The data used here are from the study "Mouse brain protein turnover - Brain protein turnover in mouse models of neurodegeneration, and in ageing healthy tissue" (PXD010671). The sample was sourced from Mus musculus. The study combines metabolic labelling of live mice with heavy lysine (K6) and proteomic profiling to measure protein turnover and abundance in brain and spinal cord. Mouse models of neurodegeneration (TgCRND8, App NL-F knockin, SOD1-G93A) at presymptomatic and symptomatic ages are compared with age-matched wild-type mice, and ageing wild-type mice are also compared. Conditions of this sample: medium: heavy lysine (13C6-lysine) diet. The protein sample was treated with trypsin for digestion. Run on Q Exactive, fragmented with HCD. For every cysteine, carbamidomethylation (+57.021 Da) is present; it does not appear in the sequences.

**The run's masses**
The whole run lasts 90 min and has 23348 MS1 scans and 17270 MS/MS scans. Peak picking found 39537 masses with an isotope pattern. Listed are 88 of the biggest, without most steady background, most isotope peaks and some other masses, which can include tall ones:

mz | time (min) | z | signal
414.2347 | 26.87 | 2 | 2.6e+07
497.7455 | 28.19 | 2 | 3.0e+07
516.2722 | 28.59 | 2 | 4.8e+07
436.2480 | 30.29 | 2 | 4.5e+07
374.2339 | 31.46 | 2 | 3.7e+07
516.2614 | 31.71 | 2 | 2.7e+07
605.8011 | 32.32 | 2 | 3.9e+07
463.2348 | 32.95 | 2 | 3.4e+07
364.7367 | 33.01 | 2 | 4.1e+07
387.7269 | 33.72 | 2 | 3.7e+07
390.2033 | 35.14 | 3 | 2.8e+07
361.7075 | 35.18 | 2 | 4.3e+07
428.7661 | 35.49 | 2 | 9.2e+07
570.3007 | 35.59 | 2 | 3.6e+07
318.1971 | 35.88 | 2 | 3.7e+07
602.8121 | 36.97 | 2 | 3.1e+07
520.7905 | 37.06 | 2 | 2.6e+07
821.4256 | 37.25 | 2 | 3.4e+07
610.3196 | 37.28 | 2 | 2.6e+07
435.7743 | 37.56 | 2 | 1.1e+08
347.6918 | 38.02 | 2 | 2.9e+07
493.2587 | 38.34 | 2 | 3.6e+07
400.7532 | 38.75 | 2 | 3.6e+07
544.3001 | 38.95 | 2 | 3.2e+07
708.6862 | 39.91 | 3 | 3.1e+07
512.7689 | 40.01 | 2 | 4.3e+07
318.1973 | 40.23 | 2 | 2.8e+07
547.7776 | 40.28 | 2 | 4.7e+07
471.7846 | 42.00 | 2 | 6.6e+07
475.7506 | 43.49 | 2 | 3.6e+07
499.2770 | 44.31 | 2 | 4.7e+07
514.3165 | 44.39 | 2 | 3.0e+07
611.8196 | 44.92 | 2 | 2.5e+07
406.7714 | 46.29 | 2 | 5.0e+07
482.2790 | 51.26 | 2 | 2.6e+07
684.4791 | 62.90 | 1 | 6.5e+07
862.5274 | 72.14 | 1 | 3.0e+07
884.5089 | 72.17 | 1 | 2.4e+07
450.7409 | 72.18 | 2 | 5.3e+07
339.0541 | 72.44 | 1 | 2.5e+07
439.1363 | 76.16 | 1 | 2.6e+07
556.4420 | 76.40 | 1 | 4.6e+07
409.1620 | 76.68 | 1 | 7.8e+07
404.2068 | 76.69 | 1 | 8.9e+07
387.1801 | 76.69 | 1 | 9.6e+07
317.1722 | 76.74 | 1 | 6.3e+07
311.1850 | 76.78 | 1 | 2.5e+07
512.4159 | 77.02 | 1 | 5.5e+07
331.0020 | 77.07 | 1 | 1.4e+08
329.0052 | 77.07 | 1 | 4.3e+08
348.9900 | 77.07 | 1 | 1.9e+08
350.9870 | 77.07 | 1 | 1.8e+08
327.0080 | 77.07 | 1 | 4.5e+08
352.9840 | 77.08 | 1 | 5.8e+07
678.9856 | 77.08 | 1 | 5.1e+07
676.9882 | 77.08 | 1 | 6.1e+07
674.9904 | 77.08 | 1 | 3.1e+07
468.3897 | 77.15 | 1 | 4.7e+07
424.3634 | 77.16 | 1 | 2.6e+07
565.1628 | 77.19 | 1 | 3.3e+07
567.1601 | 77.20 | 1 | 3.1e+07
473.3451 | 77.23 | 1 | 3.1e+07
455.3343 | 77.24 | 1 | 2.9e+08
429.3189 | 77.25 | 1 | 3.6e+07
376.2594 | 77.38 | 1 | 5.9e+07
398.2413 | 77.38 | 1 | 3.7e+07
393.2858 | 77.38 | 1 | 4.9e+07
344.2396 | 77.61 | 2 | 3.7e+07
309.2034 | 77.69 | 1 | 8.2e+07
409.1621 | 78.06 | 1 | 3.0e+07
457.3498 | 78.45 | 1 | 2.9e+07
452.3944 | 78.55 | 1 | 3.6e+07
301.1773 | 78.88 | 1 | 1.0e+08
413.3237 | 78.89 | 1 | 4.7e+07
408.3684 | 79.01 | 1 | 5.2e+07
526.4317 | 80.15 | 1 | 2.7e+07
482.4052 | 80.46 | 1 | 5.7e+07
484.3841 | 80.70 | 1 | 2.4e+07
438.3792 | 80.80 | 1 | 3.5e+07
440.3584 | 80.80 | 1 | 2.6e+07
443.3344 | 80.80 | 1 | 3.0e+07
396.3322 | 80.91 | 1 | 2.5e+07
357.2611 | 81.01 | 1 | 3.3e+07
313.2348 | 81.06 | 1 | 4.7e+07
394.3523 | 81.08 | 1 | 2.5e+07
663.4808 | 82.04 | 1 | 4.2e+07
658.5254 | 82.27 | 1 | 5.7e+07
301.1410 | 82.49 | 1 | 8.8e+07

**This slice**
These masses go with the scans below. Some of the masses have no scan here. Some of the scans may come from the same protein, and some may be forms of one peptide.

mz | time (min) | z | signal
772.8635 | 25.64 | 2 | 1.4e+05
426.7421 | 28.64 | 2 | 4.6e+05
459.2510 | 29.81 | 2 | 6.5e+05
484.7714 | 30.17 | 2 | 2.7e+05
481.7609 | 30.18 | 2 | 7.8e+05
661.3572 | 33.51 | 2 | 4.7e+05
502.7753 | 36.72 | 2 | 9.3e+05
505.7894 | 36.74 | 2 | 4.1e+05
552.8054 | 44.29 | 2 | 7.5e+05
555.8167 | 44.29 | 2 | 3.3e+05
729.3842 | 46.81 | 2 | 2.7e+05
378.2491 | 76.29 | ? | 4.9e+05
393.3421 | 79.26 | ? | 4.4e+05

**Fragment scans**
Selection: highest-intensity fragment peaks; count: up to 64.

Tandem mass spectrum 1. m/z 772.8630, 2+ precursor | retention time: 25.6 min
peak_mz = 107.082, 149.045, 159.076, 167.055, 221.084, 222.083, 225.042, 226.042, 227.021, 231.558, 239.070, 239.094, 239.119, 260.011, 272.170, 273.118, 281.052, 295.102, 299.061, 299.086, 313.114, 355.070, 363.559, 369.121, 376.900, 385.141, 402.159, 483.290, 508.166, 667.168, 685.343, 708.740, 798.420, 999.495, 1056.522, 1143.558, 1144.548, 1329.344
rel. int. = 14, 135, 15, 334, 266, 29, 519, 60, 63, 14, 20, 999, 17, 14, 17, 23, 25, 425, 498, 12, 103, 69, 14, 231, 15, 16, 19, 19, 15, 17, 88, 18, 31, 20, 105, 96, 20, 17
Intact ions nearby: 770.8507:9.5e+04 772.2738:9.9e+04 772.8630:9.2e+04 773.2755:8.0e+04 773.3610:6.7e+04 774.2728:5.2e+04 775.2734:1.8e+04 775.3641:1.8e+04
Fragment ions: {"y11": 1056.522, "y12": 1143.558, "y7": 685.343, "y8": 798.420, "b3": 273.118, "y10": 999.495, "b4": 402.159, "y5": 483.290, "b4-NH3": 385.141, "b2": 159.076}
Peptide: TGNESGSNLSDSGSVK[Label:13C(6)] (prob. 0.90)

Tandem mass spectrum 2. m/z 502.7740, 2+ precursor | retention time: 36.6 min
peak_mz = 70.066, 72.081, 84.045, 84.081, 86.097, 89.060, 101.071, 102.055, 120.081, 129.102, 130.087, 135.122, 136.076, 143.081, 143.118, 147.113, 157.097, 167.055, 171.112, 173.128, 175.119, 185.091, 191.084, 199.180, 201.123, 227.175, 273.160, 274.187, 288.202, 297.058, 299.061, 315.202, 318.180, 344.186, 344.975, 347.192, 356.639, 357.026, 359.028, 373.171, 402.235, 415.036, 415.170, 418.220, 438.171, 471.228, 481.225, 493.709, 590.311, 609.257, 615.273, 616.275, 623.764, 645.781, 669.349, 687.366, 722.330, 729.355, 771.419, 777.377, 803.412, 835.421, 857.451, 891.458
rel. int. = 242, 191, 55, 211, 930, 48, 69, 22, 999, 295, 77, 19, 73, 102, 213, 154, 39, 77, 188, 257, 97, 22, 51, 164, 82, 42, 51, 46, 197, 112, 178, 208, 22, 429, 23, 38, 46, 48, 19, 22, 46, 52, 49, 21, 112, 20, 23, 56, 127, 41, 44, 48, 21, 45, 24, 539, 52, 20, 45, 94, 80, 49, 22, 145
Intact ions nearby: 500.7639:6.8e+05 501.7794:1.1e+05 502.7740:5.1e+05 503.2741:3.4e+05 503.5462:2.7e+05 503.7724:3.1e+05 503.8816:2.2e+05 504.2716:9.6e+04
Fragment ions: {"immonium F": 120.081, "immonium L/I": 86.097, "y7": 687.366, "y7^2": 344.186, "y1-H2O": 129.102, "immonium P": 70.066, "a2": 143.118, "immonium K-NH3": 84.081, "y3": 315.202, "b2": 171.112, "y1": 147.113, "y9": 891.458, "y6": 590.311, "y2-NH3": 201.123, "y1-NH3": 130.087, "y4": 402.235, "internal-PS-CO": 157.097, "y7-H2O": 669.349, "internal-PS": 185.091, "b3": 318.180, "internal-PSTS": 373.171}
Peptide: IGFPSTSPAK (prob. 0.99)

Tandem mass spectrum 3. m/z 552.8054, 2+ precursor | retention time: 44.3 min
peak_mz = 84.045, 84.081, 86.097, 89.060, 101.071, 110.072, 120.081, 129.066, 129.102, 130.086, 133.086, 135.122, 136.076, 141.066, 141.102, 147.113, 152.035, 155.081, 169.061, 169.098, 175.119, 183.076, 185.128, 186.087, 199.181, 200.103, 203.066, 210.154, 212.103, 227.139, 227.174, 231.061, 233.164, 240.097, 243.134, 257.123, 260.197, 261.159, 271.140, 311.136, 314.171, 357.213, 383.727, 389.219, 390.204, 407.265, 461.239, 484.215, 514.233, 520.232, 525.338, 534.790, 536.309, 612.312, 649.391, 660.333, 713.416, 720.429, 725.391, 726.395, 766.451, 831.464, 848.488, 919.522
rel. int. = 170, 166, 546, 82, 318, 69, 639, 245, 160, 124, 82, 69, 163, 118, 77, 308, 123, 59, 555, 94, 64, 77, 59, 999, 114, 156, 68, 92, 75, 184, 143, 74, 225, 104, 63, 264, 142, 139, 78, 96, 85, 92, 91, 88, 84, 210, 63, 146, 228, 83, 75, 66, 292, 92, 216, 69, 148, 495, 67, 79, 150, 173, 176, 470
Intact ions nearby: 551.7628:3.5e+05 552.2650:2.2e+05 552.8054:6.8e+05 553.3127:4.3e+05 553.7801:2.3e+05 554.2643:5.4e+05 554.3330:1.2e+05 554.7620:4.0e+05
Fragment ions: {"b2": 186.087, "immonium F": 120.081, "b2-NH3": 169.061, "immonium L/I": 86.097, "y6": 720.429, "y8": 919.522, "immonium Q": 101.071, "y1": 147.113, "y4": 536.309, "b3": 257.123, "internal-FL-CO": 233.164, "y5": 649.391, "y3": 407.265, "y7": 848.488, "y7-NH3": 831.464, "immonium E-H2O": 84.045, "immonium K-NH3": 84.081, "y1-H2O": 129.102, "internal-QA": 200.103, "y2": 260.197, "internal-FL": 261.159, "y1-NH3": 130.086, "b3-NH3": 240.097, "internal-AIE": 314.171, "internal-IEF": 390.204, "internal-AQA": 271.140, "internal-IE": 243.134, "internal-AIEF": 461.239, "internal-AI": 185.128}
Peptide: GQAQAIEFLK (prob. 0.99)

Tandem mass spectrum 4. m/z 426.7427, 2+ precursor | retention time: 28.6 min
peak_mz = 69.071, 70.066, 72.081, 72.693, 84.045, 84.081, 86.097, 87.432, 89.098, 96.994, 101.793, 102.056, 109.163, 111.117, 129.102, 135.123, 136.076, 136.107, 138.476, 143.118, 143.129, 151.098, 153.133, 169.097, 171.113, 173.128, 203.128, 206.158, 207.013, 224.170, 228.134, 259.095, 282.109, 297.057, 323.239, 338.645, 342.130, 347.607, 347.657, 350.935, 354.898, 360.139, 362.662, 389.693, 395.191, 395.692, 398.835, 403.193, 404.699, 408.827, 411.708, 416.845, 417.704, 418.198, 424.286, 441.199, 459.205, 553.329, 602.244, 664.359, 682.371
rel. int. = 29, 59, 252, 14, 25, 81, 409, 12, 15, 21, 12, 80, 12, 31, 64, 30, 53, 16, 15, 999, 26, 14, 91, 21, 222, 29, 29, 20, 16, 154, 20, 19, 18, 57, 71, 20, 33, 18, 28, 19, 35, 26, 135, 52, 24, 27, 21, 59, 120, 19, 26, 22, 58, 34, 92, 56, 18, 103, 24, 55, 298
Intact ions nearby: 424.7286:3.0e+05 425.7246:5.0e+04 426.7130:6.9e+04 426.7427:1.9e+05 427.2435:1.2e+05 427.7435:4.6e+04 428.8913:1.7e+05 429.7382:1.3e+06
Fragment ions: {"a2": 143.118, "immonium L/I": 86.097, "y6": 682.371, "immonium V": 72.081, "b2": 171.113, "y2": 224.170, "y5": 553.329, "y4": 424.286, "y1": 153.133, "immonium E": 102.056, "y3": 323.239, "y6-H2O": 664.359, "internal-EET-H2O": 342.130, "y1-H2O": 135.123, "internal-EET": 360.139, "immonium E-H2O": 84.045, "y2-H2O": 206.158, "internal-EE": 259.095, "internal-EETV": 459.205, "y1-NH3": 136.107}
Peptide: GLEETVAK[Label:13C(6)] (prob. 0.99)

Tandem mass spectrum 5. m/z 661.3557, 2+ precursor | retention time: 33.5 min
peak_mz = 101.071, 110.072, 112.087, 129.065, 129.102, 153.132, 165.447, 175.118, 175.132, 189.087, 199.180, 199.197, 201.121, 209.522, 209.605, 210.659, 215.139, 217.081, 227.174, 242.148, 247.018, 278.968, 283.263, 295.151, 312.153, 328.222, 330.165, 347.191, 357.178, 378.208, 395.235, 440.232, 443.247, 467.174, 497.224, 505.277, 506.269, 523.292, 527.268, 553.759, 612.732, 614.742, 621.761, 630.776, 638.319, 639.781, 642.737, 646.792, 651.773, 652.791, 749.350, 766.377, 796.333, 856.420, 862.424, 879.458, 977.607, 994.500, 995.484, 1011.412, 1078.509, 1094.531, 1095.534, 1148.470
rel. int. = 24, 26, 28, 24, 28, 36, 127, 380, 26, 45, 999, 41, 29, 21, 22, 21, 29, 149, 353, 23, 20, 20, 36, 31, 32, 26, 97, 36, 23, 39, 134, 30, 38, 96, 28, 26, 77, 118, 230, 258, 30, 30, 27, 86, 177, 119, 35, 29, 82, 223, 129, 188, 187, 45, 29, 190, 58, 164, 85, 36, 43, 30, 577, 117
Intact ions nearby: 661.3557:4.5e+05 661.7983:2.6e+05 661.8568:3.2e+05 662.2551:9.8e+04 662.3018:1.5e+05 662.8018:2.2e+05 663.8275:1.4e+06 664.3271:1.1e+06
Fragment ions: {"a2": 199.180, "y9": 1095.534, "b2": 227.174, "y7": 879.458, "y6": 766.377, "y5": 638.319, "internal-TD": 217.081, "y3": 395.235, "y6-NH3": 749.350, "y4": 523.292, "internal-ITD": 330.165, "y4-NH3": 506.269, "internal-TD-CO": 189.087, "y9-NH3": 1078.509, "y3-NH3": 378.208, "b4": 443.247, "y1": 153.132, "internal-ITD-H2O": 312.153, "y7^2": 440.232, "internal-IT": 215.139, "y7-NH3": 862.424, "b3": 328.222, "y4-H2O": 505.277, "immonium Q": 101.071, "internal-DLQ": 357.178, "internal-LQ": 242.148}
Peptide: LITDLQDQNQK[Label:13C(6)] (prob. 0.99)

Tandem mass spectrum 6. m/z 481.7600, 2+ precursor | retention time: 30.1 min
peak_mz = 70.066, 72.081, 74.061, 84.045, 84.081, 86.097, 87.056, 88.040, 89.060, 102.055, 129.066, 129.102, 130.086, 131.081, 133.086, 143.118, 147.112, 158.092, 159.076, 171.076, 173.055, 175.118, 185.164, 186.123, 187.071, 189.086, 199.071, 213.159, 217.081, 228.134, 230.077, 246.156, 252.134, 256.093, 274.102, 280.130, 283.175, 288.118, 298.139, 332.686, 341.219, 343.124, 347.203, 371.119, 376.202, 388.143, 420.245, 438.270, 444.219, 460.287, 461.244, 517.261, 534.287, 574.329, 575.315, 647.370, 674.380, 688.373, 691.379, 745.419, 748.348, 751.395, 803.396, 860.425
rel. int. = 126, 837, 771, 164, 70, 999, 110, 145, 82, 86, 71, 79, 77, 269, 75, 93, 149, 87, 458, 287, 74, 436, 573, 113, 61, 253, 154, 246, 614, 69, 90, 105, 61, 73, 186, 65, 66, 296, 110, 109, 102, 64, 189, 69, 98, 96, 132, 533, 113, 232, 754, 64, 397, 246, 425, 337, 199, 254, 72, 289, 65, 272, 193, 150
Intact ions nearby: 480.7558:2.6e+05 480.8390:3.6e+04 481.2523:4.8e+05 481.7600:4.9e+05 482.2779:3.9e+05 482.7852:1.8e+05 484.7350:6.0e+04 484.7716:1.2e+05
Fragment ions: {"immonium L/I": 86.097, "immonium V": 72.081, "b2": 217.081, "y5": 534.287, "y6": 647.370, "a2": 189.086, "immonium E-H2O": 84.045, "b2-H2O": 199.071, "y1": 147.112, "y4": 420.245, "immonium N": 87.056, "b3-H2O": 298.139, "a1": 102.055, "y1-H2O": 129.102, "y1-NH3": 130.086, "immonium K-NH3": 84.081, "y5-NH3": 517.261}
Peptide: ESVLNSSVK (prob. 0.99)

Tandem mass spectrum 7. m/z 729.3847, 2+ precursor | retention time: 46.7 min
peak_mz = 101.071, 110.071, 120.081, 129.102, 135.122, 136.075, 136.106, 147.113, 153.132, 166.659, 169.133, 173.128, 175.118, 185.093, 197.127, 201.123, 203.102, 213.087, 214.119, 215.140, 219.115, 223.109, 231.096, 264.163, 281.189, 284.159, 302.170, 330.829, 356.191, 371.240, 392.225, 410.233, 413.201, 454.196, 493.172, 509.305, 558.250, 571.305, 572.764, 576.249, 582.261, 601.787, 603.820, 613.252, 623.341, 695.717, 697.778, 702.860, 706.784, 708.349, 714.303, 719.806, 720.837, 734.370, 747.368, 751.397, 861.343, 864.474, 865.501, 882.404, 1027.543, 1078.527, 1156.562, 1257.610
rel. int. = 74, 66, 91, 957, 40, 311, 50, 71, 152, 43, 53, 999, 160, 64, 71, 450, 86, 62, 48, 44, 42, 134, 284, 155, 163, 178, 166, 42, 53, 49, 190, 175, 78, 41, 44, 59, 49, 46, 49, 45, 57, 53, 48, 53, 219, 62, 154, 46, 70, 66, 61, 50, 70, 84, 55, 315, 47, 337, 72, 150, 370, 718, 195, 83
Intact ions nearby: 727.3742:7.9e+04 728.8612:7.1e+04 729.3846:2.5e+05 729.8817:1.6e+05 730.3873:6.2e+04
Fragment ions: {"a2": 173.128, "b2": 201.123, "y8": 1027.543, "y7": 864.474, "y6": 751.397, "immonium Y": 136.075, "internal-TE": 231.096, "y5": 623.341, "y3-H2O": 392.225, "b3-H2O": 284.159, "y3": 410.233, "b3": 302.170, "y2": 281.189, "y2-NH3": 264.163, "y1": 153.132, "internal-TE-CO": 203.102, "y6-NH3": 734.370, "y10": 1257.610, "b4-H2O": 413.201, "immonium Q": 101.071, "internal-LT-H2O": 197.127, "internal-TE-H2O": 213.087, "y4": 509.305, "internal-LQN": 356.191, "y1-NH3": 136.106, "internal-NV": 214.119, "internal-LT": 215.140, "y1-H2O": 135.122}
Peptide: SLTEYLQNVEQK[Label:13C(6)] (prob. 0.99)

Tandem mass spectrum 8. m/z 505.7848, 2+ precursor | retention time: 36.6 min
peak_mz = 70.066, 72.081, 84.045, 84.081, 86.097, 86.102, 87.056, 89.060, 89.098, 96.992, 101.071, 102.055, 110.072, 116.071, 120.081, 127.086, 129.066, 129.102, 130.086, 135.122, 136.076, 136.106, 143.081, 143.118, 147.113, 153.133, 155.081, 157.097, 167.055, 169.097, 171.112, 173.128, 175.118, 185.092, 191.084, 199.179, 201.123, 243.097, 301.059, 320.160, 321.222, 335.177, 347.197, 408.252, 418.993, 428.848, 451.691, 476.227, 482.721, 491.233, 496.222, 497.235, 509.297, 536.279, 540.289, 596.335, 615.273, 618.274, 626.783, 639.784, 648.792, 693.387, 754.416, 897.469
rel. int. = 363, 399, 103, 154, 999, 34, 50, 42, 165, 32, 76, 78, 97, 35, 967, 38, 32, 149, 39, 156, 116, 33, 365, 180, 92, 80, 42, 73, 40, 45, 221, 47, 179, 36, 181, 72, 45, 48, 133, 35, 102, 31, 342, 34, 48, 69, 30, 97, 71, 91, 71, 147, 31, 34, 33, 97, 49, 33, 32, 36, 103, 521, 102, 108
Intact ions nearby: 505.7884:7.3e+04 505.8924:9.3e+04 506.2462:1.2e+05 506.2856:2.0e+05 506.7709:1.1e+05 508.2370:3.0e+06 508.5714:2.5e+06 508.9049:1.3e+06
Against scan 2, the neutral mass is about 6.02 Da heavier. Recurring here: that scan's b2. Shifted by that mass: scan 2's y1 to 153.133, y3 to 321.222, y4 to 408.252, y6 to 596.335, y7 to 693.387.
Fragment ions: {"immonium L/I": 86.097, "immonium F": 120.081, "y7": 693.387, "immonium P": 70.066, "y7^2": 347.197, "b2": 171.112, "a2": 143.118, "y1-H2O": 135.122, "y9": 897.469, "y3": 321.222, "y6": 596.335, "y1": 153.133, "internal-PS-CO": 157.097, "internal-PA": 169.097, "internal-PS": 185.092, "y4": 408.252, "y1-NH3": 136.106, "y5": 509.297}
Peptide: IGFPSTSPAK[Label:13C(6)] (prob. 0.99)

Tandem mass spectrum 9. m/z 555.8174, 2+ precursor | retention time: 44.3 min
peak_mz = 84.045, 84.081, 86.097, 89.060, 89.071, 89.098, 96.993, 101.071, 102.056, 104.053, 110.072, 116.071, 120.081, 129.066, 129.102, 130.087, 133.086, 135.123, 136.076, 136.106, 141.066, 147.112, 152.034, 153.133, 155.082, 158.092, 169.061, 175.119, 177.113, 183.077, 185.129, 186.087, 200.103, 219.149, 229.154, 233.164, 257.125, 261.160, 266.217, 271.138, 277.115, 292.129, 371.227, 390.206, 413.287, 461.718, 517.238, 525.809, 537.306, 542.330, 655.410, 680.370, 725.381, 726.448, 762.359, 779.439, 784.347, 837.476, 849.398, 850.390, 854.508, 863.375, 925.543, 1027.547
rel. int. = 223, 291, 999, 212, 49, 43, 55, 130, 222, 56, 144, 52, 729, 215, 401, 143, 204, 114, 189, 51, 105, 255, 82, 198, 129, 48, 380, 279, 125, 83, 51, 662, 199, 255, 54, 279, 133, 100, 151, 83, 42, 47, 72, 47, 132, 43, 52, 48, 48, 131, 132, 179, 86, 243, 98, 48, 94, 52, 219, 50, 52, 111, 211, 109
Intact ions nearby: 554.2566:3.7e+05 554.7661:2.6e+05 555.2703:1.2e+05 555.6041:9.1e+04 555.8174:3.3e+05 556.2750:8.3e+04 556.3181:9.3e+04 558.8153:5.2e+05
Compared with scan 3, the neutral mass is about 6.02 Da heavier. Recurring here: scan 3's b2 and b3. Shifted by that mass: that scan's y1 to 153.133, y2 to 266.217, y3 to 413.287, y4 to 542.330, y5 to 655.410.
Fragment ions: {"immonium L/I": 86.097, "immonium F": 120.081, "b2": 186.087, "b2-NH3": 169.061, "internal-FL-CO": 233.164, "y6": 726.448, "immonium E-H2O": 84.045, "immonium E": 102.056, "y8": 925.543, "internal-QA": 200.103, "y1": 153.133, "y2": 266.217, "b3": 257.125, "y3": 413.287, "y5": 655.410, "y4": 542.330, "immonium Q": 101.071, "y1-H2O": 135.123, "internal-FL": 261.160, "internal-AQA": 271.138, "y7": 854.508, "y7-NH3": 837.476, "y1-NH3": 136.106, "internal-AI": 185.129, "a2": 158.092}
Peptide: GQAQAIEFLK[Label:13C(6)] (prob. 0.99)

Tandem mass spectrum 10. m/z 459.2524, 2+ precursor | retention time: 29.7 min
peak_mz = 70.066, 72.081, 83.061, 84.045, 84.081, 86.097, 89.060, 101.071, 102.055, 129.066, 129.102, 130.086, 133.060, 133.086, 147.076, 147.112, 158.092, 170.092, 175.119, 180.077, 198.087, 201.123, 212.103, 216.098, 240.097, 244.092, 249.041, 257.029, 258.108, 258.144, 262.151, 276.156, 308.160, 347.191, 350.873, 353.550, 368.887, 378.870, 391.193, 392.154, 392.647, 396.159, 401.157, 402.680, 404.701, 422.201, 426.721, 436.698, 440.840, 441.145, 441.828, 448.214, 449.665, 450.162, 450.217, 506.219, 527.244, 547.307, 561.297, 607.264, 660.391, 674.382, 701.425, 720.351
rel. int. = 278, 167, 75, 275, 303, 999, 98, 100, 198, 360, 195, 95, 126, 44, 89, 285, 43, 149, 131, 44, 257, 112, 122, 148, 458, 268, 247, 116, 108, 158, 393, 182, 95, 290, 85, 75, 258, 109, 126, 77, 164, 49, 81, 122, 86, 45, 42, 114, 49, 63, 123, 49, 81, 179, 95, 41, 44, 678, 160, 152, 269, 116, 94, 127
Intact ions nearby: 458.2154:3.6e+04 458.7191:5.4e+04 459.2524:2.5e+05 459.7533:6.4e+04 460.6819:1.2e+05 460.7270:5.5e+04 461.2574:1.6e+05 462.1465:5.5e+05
Fragment ions: {"immonium L/I": 86.097, "y5": 547.307, "b2-H2O": 240.097, "immonium K-NH3": 84.081, "y3": 347.191, "y1": 147.112, "immonium E-H2O": 84.045, "y6": 660.391, "a1": 102.055, "y1-H2O": 129.102, "y2": 276.156, "y2-H2O": 258.144, "b2": 258.108, "immonium Q": 101.071, "y1-NH3": 130.086}
Peptide: EQISLAEK (prob. 0.98)

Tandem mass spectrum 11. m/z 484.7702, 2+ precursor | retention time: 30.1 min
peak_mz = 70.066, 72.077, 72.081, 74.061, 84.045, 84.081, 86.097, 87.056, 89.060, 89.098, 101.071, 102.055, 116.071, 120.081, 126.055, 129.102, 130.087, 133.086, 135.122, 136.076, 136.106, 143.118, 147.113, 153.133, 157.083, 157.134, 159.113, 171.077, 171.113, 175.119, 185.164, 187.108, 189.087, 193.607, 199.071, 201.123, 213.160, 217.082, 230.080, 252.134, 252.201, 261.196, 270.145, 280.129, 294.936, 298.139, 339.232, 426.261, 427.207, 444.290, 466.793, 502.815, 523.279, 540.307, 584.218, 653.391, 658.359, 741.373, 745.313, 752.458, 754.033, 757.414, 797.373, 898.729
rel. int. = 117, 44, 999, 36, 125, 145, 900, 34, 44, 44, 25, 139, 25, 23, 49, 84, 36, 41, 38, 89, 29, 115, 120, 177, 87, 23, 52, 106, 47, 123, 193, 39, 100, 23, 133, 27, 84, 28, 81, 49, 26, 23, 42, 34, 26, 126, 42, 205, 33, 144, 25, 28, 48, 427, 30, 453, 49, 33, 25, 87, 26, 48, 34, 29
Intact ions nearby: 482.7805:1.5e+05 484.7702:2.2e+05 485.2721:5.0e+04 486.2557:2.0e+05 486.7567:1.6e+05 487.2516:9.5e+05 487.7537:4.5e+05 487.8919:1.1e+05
Relative to scan 6, the neutral mass is about 6.02 Da heavier. Shared peaks include scan 6's b2. Shifted by that mass: scan 6's y1 to 153.133, y4 to 426.261, y5 to 540.307, y6 to 653.391.
Fragment ions: {"immonium V": 72.081, "immonium L/I": 86.097, "y6": 653.391, "y5": 540.307, "y4": 426.261, "internal-VL-CO": 185.164, "y1": 153.133, "a1": 102.055, "b2-H2O": 199.071, "b3-H2O": 298.139, "immonium E-H2O": 84.045, "a2": 189.087, "y7": 752.458, "internal-VL": 213.160, "internal-SV-CO": 159.113, "y5-NH3": 523.279, "y3": 339.232, "internal-SV": 187.108, "y1-H2O": 135.122, "immonium N": 87.056, "y1-NH3": 136.106, "b2": 217.082, "y2": 252.201}
Peptide: ESVLNSSVK[Label:13C(6)] (prob. 0.99)

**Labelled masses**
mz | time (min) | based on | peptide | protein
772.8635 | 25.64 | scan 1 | TGNESGSNLSDSGSVK[Label:13C(6)] | Clip2
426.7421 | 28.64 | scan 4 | GLEETVAK[Label:13C(6)] | Kif5b
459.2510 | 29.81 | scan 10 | EQISLAEK | Clip2
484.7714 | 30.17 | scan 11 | ESVLNSSVK[Label:13C(6)] | Clip2
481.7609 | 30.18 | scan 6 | ESVLNSSVK | Clip2
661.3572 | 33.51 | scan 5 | LITDLQDQNQK[Label:13C(6)] | Kif5b
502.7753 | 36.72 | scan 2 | IGFPSTSPAK | Clip2
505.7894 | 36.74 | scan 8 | IGFPSTSPAK[Label:13C(6)] | Clip2
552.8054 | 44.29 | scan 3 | GQAQAIEFLK | Clip2
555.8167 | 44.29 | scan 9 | GQAQAIEFLK[Label:13C(6)] | Clip2
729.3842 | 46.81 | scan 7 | SLTEYLQNVEQK[Label:13C(6)] | Kif5b
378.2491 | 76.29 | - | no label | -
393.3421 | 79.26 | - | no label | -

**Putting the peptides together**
- Scans 1, 2, 3, 6, 8, 9, 10 and 11: 5 peptides of CAP-Gly domain-containing linker protein 2 (Clip2, Q9Z0H8). These scans cover residues 190-214, 289-298 and 745-762 of its 1047 residues.
- Scans 4, 5 and 7: 3 peptides of Kinesin-1 heavy chain (Kif5b, Q61768). These scans cover residues 645-656, 729-739 and 784-791 of its 963 residues.